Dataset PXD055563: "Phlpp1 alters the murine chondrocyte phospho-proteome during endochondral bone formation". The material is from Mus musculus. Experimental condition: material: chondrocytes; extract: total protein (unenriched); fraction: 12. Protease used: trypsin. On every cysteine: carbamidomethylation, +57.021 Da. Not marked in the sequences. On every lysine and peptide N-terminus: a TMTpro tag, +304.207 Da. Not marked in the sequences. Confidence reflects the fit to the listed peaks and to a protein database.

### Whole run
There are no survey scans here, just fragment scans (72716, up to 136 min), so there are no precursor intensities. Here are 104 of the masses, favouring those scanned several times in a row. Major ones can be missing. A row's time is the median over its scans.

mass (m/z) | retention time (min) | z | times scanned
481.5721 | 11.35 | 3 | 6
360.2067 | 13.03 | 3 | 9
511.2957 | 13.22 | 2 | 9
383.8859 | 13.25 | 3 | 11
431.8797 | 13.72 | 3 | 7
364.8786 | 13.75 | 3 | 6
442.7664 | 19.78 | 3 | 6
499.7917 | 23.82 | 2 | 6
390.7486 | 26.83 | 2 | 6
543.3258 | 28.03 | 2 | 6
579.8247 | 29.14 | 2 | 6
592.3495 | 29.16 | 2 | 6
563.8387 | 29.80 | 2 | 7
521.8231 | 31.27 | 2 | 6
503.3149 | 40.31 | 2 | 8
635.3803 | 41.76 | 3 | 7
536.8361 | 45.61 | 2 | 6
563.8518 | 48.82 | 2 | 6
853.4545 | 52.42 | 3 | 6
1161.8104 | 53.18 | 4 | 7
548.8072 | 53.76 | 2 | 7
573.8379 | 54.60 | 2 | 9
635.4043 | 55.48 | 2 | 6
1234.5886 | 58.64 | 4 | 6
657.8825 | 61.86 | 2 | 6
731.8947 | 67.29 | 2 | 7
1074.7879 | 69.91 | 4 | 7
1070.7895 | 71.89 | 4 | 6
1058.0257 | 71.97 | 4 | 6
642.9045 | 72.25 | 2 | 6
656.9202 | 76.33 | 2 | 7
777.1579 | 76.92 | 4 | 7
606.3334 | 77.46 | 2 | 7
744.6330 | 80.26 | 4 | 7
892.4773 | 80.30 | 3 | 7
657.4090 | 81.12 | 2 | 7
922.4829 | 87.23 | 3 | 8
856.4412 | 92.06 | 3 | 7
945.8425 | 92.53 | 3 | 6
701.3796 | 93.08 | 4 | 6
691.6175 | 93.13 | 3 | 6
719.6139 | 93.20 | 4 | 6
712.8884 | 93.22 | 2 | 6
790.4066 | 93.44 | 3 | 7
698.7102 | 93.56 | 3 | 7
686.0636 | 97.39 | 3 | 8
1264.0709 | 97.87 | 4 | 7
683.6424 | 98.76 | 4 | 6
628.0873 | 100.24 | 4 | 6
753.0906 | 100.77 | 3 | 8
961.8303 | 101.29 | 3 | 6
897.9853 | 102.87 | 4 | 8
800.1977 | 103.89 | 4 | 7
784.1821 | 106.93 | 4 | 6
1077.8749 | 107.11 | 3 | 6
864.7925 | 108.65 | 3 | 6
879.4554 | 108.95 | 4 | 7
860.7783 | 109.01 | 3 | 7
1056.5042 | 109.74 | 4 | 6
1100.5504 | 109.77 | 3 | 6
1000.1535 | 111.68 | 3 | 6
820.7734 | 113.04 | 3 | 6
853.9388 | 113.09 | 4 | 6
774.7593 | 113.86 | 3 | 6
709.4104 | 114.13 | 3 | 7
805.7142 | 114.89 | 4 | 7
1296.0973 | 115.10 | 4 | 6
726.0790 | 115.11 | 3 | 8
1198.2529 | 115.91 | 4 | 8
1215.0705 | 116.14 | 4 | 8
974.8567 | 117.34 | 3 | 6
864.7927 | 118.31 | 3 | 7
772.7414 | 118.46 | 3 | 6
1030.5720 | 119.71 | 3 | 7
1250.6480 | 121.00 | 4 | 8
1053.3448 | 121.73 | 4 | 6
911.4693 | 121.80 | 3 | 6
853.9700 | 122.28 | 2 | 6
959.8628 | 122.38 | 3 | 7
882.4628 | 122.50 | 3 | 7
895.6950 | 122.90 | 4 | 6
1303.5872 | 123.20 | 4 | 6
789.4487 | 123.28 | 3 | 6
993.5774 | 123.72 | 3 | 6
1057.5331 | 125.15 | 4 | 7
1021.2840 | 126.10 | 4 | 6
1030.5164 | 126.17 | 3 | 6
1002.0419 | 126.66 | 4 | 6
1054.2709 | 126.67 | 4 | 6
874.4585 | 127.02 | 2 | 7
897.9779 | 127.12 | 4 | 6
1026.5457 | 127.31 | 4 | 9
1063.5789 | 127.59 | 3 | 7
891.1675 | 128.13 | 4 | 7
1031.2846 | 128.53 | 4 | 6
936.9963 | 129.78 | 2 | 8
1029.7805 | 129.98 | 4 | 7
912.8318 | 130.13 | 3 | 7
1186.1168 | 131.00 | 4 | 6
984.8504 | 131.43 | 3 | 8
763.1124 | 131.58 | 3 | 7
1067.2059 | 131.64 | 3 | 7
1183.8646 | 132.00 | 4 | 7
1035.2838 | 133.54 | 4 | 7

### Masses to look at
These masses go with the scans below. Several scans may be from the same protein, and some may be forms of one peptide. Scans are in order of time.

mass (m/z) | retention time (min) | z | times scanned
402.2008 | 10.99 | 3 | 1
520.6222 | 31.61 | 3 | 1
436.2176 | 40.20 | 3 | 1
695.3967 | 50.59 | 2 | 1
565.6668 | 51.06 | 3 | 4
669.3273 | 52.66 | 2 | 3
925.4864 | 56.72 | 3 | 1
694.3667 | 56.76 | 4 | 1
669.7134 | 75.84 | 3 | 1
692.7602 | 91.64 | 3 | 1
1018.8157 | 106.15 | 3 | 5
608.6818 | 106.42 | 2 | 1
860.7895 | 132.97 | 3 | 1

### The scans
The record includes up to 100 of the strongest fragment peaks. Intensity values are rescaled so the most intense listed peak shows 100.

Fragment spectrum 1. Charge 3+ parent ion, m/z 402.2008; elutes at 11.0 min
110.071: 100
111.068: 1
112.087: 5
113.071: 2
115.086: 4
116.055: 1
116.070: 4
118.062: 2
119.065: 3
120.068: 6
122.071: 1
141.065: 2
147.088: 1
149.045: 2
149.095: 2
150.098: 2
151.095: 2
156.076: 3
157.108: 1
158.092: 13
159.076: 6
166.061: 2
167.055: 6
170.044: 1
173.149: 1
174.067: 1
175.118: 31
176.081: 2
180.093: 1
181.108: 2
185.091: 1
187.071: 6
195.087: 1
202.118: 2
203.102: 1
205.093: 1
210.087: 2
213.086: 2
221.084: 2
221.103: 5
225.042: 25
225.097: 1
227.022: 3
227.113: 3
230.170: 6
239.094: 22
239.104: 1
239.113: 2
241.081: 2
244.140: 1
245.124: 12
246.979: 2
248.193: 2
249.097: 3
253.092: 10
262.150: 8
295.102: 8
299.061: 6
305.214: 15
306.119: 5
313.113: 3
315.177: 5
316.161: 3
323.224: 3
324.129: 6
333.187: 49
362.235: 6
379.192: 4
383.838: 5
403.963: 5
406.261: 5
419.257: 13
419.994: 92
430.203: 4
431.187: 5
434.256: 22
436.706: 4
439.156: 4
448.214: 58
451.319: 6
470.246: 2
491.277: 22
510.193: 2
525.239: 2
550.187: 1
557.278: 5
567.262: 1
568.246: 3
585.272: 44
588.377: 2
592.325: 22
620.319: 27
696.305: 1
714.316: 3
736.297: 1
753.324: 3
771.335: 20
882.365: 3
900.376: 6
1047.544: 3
What it could be:
- EGEHDASR (confident, 99%)
From: Spastin (Spast, Q9QYY8)
Peak annotations: 175.118 y(1), 262.150 y(2), 333.187 y(3), 448.214 y(4), 585.272 y(5), 714.316 y(6), 771.335 y(7), 434.256 b(1), 491.277 b(2), 620.319 b(3), 379.192 b(4)^2, 436.706 b(5)^2, 157.108 y(1)-18, 158.092 y(1)-17, 244.140 y(2)-18, 245.124 y(2)-17, 315.177 y(3)-18, 316.161 y(3)-17, 430.203 y(4)-18, 431.187 y(4)-17, 567.262 y(5)-18, 568.246 y(5)-17, 696.305 y(6)-18, 753.324 y(7)-18, 406.261 a(1), 592.325 a(3), 141.065 int. AS-18, 159.076 int. AS, 187.071 int. GE, 225.097 int. HD-28, 253.092 int. HD, 306.119 int. GEH-18, 324.129 int. GEH, 439.156 int. GEHD, 110.071 H immonium, 112.087 R-17 immonium, 305.214 intact tag

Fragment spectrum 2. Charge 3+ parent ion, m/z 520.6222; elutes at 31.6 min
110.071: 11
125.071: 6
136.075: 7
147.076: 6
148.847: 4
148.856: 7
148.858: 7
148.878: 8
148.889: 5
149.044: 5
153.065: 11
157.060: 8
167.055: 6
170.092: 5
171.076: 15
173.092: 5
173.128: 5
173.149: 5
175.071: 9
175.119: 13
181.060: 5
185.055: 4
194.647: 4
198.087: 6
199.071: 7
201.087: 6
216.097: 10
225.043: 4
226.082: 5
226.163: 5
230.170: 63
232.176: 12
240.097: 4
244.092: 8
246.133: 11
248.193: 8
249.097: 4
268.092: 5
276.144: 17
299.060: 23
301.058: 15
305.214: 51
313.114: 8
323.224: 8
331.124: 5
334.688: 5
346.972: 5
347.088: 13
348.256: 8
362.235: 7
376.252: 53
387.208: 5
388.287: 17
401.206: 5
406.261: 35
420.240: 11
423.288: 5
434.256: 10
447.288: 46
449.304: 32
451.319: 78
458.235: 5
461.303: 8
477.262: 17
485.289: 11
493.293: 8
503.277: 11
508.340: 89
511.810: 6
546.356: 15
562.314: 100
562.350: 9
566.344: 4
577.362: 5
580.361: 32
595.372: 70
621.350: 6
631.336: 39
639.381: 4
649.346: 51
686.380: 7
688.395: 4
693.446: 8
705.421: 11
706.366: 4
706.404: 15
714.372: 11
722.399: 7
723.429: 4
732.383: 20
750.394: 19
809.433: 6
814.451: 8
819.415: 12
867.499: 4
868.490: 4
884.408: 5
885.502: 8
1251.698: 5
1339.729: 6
What it could be:
- AADSTSQSGK (confident, 99%)
From: Activating transcription factor 7-interacting protein 1 (Atf7ip, Q7TT18)
Peak annotations: 451.319 y(1), 226.163 y(1)^2, 508.340 y(2), 595.372 y(3), 723.429 y(4), 376.252 b(1), 447.288 b(2), 562.314 b(3), 649.346 b(4), 750.394 b(5), 577.362 y(3)-18, 705.421 y(4)-18, 706.404 y(4)-17, 631.336 b(4)-18, 732.383 b(5)-18, 819.415 b(6)-18, 348.256 a(1), 621.350 a(4), 722.399 a(5), 198.087 int. SQ-18, 216.097 int. SQ, 305.214 intact tag

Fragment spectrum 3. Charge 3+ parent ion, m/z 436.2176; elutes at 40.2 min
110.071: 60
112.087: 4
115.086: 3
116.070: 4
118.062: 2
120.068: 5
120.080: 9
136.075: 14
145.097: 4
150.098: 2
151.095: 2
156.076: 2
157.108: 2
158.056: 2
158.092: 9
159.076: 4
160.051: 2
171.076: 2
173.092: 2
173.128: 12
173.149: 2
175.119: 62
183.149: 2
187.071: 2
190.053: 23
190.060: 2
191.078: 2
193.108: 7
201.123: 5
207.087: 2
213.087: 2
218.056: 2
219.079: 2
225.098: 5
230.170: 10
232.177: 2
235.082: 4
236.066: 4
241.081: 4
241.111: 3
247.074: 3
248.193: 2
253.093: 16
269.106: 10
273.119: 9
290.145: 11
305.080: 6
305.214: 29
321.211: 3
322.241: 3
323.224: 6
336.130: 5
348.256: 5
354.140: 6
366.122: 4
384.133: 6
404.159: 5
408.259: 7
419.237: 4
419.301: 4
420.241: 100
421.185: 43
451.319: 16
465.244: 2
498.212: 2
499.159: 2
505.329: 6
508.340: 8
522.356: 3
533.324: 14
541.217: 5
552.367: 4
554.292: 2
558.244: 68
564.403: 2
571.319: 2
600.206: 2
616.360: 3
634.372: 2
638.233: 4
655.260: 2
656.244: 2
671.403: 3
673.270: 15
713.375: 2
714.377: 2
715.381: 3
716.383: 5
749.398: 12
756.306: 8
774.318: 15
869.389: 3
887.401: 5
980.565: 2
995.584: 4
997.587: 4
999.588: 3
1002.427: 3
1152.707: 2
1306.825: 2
What it could be:
- DITDHMDR (confident, 99%)
From: Neurogenic locus notch homolog protein 2 (Notch2, O35516) (or a close relative)
Peak annotations: 175.119 y(1), 290.145 y(2), 421.185 y(3), 558.244 y(4), 673.270 y(5), 774.318 y(6), 887.401 y(7), 420.241 b(1), 533.324 b(2), 634.372 b(3), 749.398 b(4), 157.108 y(1)-18, 158.092 y(1)-17, 273.119 y(2)-17, 404.159 y(3)-17, 541.217 y(4)-17, 655.260 y(5)-18, 656.244 y(5)-17, 756.306 y(6)-18, 869.389 y(7)-18, 616.360 b(3)-18, 505.329 a(2), 219.079 int. MD-28, 225.098 int. DH-28, 241.111 int. HM-28, 247.074 int. MD, 253.093 int. DH, 269.106 int. HM, 336.130 int. TDH-18, 354.140 int. TDH, 384.133 int. DHM, 499.159 int. DHMD, 110.071 H immonium, 112.087 R-17 immonium, 305.214 intact tag

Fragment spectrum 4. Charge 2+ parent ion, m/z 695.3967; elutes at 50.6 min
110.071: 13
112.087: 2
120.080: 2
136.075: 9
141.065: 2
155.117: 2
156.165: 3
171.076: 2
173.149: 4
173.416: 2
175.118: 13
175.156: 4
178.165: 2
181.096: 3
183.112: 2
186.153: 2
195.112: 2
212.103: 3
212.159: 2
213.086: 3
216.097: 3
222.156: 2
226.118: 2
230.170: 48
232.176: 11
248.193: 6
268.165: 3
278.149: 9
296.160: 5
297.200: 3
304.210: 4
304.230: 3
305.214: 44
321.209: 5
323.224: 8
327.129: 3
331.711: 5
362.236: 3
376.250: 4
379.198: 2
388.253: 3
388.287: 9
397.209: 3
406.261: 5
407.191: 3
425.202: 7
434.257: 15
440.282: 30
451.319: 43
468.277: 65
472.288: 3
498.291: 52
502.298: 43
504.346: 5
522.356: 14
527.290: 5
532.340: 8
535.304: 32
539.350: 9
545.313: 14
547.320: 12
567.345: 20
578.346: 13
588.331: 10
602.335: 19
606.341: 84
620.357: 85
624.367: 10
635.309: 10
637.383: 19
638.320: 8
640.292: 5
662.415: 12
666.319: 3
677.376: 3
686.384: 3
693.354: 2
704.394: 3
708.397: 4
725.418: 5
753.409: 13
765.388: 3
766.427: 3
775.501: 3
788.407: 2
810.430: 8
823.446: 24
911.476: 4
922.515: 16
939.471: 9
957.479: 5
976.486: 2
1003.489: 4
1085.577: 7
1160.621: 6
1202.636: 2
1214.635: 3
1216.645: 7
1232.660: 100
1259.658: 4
What it could be:
- YVGEGEK (confident, 99%)
From: Spastin (Spast, Q9QYY8)
Peak annotations: 451.319 y(1), 637.383 y(3), 766.427 y(4), 823.446 y(5), 922.515 y(6), 468.277 b(1), 567.345 b(2), 624.367 b(3), 753.409 b(4), 810.430 b(5), 939.471 b(6), 620.357 y(3)-17, 440.282 a(1), 539.350 a(2), 725.418 a(4), 911.476 a(6), 686.384 precursor-18^2, 136.075 Y immonium, 305.214 intact tag

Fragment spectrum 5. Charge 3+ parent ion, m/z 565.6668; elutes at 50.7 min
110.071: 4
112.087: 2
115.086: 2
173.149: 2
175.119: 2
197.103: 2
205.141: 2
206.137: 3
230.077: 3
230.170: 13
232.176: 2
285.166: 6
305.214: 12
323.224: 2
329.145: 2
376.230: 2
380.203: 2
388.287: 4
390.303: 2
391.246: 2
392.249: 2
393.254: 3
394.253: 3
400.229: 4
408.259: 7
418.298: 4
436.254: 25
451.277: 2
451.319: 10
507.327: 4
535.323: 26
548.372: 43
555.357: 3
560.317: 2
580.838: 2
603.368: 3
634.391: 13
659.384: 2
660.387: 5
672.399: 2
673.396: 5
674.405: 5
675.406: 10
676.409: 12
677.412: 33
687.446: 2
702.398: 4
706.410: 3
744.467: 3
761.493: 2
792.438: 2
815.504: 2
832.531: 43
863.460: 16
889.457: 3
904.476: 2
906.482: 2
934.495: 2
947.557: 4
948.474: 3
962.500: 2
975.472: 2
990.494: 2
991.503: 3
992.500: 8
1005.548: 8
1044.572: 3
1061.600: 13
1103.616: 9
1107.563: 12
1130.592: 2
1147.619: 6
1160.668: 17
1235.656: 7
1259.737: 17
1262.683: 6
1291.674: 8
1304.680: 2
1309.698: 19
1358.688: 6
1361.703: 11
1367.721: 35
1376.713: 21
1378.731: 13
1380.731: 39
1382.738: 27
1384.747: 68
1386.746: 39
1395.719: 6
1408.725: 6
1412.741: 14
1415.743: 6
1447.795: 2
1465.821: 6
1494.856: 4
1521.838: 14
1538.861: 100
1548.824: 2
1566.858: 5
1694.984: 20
What it could be:
- MVSHSELRK (leaning, 80%)
From: Phosphoserine phosphatase (Psph, Q99LS3), if the peptide is right
Peak annotations: 451.319 y(1), 1160.668 y(7), 580.838 y(7)^2, 1259.737 y(8), 436.254 b(1), 535.323 b(2), 408.259 a(1), 507.327 a(2), 1694.984 precursor, 110.071 H immonium, 112.087 R-17 immonium, 305.214 intact tag

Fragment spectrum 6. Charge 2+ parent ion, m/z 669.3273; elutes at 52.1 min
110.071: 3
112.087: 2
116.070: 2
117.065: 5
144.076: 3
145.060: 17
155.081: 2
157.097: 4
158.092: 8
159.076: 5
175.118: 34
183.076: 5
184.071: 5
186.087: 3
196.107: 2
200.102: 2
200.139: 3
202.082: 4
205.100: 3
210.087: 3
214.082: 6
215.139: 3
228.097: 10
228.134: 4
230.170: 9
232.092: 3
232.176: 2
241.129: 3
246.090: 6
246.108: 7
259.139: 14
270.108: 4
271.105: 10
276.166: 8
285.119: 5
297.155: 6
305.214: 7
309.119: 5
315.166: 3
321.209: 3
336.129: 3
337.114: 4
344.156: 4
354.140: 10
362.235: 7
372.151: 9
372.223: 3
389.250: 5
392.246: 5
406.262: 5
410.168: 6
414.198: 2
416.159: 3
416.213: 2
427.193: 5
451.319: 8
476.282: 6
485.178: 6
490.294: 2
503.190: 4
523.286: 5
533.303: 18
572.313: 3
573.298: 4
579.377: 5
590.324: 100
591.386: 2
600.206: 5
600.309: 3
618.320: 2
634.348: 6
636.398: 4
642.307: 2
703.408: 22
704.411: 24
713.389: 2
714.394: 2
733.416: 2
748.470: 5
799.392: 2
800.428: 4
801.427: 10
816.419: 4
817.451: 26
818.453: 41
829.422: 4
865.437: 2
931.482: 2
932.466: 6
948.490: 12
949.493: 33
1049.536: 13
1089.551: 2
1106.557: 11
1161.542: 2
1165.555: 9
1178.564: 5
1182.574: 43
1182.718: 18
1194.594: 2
What it could be: no reliable match

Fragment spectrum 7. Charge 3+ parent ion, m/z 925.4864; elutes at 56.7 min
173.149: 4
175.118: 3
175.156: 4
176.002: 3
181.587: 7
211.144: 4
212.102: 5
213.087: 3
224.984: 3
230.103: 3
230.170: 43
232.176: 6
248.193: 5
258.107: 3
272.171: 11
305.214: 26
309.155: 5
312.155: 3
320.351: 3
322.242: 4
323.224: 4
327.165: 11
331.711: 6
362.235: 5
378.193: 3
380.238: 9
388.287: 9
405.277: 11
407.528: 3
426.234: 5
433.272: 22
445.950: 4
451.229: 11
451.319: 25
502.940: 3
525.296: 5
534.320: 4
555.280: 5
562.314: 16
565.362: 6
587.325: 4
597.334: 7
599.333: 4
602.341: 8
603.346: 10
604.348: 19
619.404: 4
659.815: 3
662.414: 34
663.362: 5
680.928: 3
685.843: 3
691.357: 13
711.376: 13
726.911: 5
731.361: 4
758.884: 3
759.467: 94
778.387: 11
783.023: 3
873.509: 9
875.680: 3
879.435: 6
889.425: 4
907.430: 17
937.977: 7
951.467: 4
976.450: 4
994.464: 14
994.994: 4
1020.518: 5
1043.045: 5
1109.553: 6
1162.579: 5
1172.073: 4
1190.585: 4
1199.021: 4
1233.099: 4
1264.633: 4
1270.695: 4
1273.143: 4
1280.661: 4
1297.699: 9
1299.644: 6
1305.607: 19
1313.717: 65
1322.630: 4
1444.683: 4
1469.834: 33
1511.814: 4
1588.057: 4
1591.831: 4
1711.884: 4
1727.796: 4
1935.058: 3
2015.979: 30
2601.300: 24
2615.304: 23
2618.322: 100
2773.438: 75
What it could be:
- QEESESPVDRPLTENPPNK (confident, 99%)
From: SRSF protein kinase 1 (Srpk1, O70551)
Peak annotations: 451.319 y(1), 565.362 y(2), 662.414 y(3), 331.711 y(3)^2, 759.467 y(4), 380.238 y(4)^2, 873.509 y(5), 1469.834 y(10), 433.272 b(1), 562.314 b(2), 691.357 b(3), 778.387 b(4), 907.430 b(5), 994.464 b(6), 1190.585 b(8), 1305.607 b(9), 731.361 b(10)^2, 951.467 b(14)^2, 2015.979 b(15), 726.911 y(10)-17^2, 889.425 b(5)-18, 976.450 b(6)-18, 1444.683 b(10)-17, 405.277 a(1), 534.320 a(2), 663.362 a(3), 879.435 a(5), 211.144 int. PL, 212.102 int. NP, 309.155 int. NPP, 312.155 int. PVD, 555.280 int. PLTEN, 305.214 intact tag

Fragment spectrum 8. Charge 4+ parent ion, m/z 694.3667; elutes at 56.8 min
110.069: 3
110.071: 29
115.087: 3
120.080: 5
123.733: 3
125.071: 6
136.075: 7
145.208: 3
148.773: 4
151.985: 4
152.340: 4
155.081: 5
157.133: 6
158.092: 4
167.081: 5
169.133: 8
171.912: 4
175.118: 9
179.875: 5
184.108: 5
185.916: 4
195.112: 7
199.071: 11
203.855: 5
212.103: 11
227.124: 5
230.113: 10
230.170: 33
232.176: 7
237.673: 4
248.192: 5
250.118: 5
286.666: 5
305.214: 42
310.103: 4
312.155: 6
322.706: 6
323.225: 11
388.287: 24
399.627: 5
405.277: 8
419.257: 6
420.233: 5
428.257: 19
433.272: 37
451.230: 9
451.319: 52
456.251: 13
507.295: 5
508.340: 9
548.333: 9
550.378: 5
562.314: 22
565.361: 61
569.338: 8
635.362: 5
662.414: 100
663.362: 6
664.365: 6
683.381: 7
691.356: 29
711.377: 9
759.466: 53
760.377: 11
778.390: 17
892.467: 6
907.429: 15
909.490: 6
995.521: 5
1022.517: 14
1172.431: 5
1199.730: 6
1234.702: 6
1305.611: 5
The same neutral mass as scan 7, at another charge and at about the same time. The peaks in common include scan 7's b(3), b(4), b(5), b(9), y(1), y(2), y(3) and y(4).
What it could be:
- QEESESPVDRPLTENPPNK (confident, 99%)
From: SRSF protein kinase 1 (Srpk1, O70551)
Peak annotations: 451.319 y(1), 565.361 y(2), 662.414 y(3), 759.466 y(4), 433.272 b(1), 562.314 b(2), 691.356 b(3), 778.390 b(4), 907.429 b(5), 1305.611 b(9), 548.333 y(2)-17, 760.377 b(4)-18, 405.277 a(1), 663.362 a(3), 184.108 int. NP-28, 195.112 int. PP, 212.103 int. NP, 312.155 int. PVD, 305.214 intact tag

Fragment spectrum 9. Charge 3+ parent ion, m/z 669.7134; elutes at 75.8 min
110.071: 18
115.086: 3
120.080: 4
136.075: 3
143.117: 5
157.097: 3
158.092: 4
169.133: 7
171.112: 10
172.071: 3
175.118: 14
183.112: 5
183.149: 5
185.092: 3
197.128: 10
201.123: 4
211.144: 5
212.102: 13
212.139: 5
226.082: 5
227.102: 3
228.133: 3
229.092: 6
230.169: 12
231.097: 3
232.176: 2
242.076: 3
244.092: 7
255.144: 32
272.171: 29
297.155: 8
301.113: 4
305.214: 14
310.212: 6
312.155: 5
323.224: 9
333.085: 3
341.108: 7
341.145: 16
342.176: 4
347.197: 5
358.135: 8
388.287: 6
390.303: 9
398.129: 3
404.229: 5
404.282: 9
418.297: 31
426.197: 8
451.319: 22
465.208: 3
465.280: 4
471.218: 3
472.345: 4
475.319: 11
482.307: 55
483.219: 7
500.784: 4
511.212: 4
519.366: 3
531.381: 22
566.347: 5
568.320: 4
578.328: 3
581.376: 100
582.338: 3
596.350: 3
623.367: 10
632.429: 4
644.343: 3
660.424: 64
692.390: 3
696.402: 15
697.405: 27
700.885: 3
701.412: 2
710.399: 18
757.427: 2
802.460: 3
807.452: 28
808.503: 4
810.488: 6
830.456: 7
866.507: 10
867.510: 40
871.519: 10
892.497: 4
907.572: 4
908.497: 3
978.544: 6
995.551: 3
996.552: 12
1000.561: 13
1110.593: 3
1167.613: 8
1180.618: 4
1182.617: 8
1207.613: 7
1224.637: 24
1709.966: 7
What it could be:
- IIEPNEVTPSGDK (confident, 99%)
From: Xaa-Pro aminopeptidase 1 (Xpnpep1, Q3UE92)
Peak annotations: 451.319 y(1), 566.347 y(2), 623.367 y(3), 710.399 y(4), 807.452 y(5), 404.229 y(5)^2, 908.497 y(6), 418.297 b(1), 531.381 b(2), 660.424 b(3), 871.519 b(5), 1000.561 b(6), 692.390 y(4)-18, 390.303 a(1), 632.429 a(3), 341.145 int. EPN, 305.214 intact tag

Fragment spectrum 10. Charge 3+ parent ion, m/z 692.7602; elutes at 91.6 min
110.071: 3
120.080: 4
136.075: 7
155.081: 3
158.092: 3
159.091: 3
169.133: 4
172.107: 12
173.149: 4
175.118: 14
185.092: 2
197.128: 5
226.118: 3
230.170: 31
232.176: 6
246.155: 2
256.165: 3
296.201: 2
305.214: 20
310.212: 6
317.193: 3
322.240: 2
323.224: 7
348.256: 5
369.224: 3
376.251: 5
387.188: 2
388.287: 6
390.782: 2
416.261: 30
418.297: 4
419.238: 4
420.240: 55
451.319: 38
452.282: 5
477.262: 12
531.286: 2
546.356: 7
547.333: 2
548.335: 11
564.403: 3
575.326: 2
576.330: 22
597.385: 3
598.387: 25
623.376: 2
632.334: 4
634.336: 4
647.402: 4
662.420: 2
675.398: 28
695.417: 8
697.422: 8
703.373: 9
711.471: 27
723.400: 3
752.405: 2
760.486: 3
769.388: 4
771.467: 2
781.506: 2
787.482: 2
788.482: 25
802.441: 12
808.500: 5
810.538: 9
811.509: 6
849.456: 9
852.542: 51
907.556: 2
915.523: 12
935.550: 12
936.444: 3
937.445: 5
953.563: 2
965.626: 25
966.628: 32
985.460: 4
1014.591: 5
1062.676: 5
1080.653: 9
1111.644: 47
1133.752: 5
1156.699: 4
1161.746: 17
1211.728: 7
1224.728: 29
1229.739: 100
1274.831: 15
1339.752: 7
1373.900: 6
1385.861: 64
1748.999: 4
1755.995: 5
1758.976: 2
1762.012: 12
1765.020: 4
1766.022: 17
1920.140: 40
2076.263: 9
What it could be:
- KDIPVLVATDVAAR (confident, 99%)
From: ATP-dependent RNA helicase DDX42 (Ddx42, Q810A7)
Peak annotations: 175.118 y(1), 246.155 y(2), 317.193 y(3), 416.261 y(4), 531.286 y(5), 632.334 y(6), 703.373 y(7), 802.441 y(8), 915.523 y(9), 1014.591 y(10), 1111.644 y(11), 1224.728 y(12), 1339.752 y(13), 852.542 b(2), 965.626 b(3), 1062.676 b(4), 1161.746 b(5), 1274.831 b(6), 1373.900 b(7), 158.092 y(1)-17, 1133.752 a(5), 2076.263 precursor, 310.212 int. IPV, 387.188 int. VATD, 305.214 intact tag
Apparently also in the isolation window: DGVVLFK, charge 2, m/z 693.44; its peaks: 451.319 y(1), 477.262 b(2), 576.330 b(3), 598.387 y(2), 675.398 b(4), 711.471 y(3), 788.482 b(5), 810.538 y(4), 935.550 b(6), 966.628 y(6)

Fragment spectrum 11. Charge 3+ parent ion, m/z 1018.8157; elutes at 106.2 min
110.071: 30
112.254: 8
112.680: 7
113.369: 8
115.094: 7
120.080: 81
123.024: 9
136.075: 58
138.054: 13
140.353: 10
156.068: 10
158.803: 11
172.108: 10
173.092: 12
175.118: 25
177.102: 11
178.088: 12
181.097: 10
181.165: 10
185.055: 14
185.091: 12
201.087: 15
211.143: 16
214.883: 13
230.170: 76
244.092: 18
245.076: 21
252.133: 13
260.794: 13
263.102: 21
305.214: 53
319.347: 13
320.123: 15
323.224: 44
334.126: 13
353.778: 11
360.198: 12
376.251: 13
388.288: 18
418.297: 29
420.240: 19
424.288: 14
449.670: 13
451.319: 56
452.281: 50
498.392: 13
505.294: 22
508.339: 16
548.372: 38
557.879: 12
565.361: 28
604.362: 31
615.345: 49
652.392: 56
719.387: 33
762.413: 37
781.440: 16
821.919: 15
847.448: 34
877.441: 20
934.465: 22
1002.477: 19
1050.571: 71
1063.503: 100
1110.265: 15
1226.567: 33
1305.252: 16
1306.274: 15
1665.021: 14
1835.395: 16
What it could be:
- FYFN[Deamidated]GEYAGFDEMQPTAESGGK (confident, 99%)
From: Phosphoserine phosphatase (Psph, Q99LS3)
Peak annotations: 451.319 y(1), 508.339 y(2), 565.361 y(3), 652.392 y(4), 781.440 y(5), 1050.571 y(8), 452.281 b(1), 615.345 b(2), 762.413 b(3), 877.441 b(4), 934.465 b(5), 1063.503 b(6), 1226.567 b(7), 424.288 a(1), 173.092 int. TA, 201.087 int. AE, 245.076 int. DE, 263.102 int. FN[Deamidated], 320.123 int. FN[Deamidated]G, 120.080 F immonium, 136.075 Y immonium, 305.214 intact tag

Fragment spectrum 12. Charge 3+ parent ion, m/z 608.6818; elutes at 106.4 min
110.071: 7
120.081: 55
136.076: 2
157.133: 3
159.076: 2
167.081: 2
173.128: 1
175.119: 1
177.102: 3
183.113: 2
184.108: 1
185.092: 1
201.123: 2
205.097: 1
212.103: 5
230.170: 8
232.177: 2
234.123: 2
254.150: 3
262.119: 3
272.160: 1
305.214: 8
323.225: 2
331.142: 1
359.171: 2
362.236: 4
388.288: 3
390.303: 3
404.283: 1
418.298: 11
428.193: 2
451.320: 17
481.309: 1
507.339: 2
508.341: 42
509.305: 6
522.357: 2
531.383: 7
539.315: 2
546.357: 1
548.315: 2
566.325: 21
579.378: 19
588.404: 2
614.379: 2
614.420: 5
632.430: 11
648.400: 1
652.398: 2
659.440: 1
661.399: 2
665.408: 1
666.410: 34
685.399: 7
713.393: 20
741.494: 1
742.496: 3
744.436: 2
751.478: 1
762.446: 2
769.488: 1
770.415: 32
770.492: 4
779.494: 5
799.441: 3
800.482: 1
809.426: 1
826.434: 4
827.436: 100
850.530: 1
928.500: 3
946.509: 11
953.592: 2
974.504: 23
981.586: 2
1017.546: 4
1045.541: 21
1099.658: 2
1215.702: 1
What it could be:
- GFGFGGFAISAGK (confident, 99%)
From: ATP-dependent RNA helicase DDX42 (Ddx42, Q810A7)
Peak annotations: 451.320 y(1), 508.341 y(2), 579.378 y(3), 666.410 y(4), 779.494 y(5), 850.530 y(6), 362.236 b(1), 509.305 b(2), 566.325 b(3), 713.393 b(4), 770.415 b(5), 827.436 b(6), 974.504 b(7), 1045.541 b(8), 648.400 y(4)-18, 548.315 b(3)-18, 809.426 b(6)-18, 481.309 a(2), 685.399 a(4), 799.441 a(6), 946.509 a(7), 1017.546 a(8), 159.076 int. SA, 173.128 int. IS-28, 177.102 int. FG-28, 183.113 int. IS-18, 201.123 int. IS, 205.097 int. FG, 254.150 int. AIS-18, 262.119 int. GFG, 272.160 int. AIS, 120.081 F immonium, 305.214 intact tag

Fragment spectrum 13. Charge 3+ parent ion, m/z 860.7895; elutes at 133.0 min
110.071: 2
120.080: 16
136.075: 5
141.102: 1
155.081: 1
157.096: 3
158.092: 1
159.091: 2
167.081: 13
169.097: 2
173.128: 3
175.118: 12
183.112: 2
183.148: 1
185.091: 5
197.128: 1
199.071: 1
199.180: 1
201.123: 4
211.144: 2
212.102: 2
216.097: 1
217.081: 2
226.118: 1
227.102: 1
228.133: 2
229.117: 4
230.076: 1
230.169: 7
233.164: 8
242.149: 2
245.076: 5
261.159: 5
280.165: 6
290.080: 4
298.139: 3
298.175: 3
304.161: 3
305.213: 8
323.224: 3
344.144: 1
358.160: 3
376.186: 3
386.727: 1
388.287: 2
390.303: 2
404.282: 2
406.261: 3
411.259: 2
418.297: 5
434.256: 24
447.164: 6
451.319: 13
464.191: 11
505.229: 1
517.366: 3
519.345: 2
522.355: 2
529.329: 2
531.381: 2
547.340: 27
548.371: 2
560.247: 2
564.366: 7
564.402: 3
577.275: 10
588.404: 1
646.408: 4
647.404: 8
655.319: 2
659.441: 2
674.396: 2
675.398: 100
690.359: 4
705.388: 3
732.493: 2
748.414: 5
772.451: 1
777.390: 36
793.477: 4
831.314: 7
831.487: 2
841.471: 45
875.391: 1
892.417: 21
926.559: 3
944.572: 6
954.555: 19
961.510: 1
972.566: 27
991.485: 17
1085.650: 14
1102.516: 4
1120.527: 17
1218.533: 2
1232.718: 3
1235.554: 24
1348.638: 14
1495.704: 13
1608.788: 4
What it could be:
- ELQPSIIFIDEVDSLLCER (confident, 99%)
From: Spastin (Spast, Q9QYY8)
Peak annotations: 175.118 y(1), 304.161 y(2), 464.191 y(3), 577.275 y(4), 690.359 y(5), 777.390 y(6), 892.417 y(7), 991.485 y(8), 1120.527 y(9), 1235.554 y(10), 1348.638 y(11), 1495.704 y(12), 1608.788 y(13), 434.256 b(1), 547.340 b(2), 675.398 b(3), 772.451 b(4), 972.566 b(6), 1085.650 b(7), 1232.718 b(8), 158.092 y(1)-17, 447.164 y(3)-17, 560.247 y(4)-17, 875.391 y(7)-17, 1102.516 y(9)-18, 1218.533 y(10)-17, 529.329 b(2)-18, 841.471 b(5)-18, 954.555 b(6)-18, 406.261 a(1), 519.345 a(2), 647.404 a(3), 944.572 a(6), 157.096 int. PS-28, 167.081 int. PS-18, 173.128 int. SI-28, 183.112 int. SI-18, 185.091 int. PS, 201.123 int. SI, 217.081 int. DE-28, 226.118 int. QP, 229.117 int. ID, 233.164 int. IF-28, 242.149 int. LQ, 245.076 int. DE, 261.159 int. IF, 280.165 int. PSI-18, 290.080 int. CE, 298.175 int. PSI, 344.144 int. DEV, 358.160 int. IDE, 376.186 int. FID, 411.259 int. PSII, 505.229 int. FIDE, 120.080 F immonium, 305.213 intact tag

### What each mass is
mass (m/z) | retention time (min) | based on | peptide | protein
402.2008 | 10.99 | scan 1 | EGEHDASR | Spast
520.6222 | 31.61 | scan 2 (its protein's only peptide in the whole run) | AADSTSQSGK | Atf7ip (rests on one peptide)
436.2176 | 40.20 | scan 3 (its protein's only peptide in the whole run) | DITDHMDR | Notch2 (or a close relative) (rests on one peptide)
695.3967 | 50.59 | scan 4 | YVGEGEK | Spast
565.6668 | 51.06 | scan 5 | MVSHSELRK (uncertain) | Psph, if the peptide is right
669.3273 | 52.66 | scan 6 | unknown | -
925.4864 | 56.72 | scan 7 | QEESESPVDRPLTENPPNK | Srpk1
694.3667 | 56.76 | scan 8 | QEESESPVDRPLTENPPNK | Srpk1
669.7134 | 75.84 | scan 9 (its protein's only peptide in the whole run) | IIEPNEVTPSGDK | Xpnpep1 (rests on one peptide)
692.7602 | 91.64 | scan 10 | KDIPVLVATDVAAR | Ddx42
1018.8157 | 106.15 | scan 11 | FYFN[Deamidated]GEYAGFDEMQPTAESGGK | Psph
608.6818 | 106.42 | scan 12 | GFGFGGFAISAGK | Ddx42
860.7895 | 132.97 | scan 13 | ELQPSIIFIDEVDSLLCER | Spast

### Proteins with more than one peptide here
- Scans 1, 4 and 13: 3 peptides of Spastin (Spast, Q9QYY8). These scans cover residues 413-419, 430-448 and 450-457 of its 614 residues.
- Scans 10 and 12: 2 peptides of ATP-dependent RNA helicase DDX42 (Ddx42, Q810A7). These scans cover residues 13-25 and 547-560 of its 929 residues.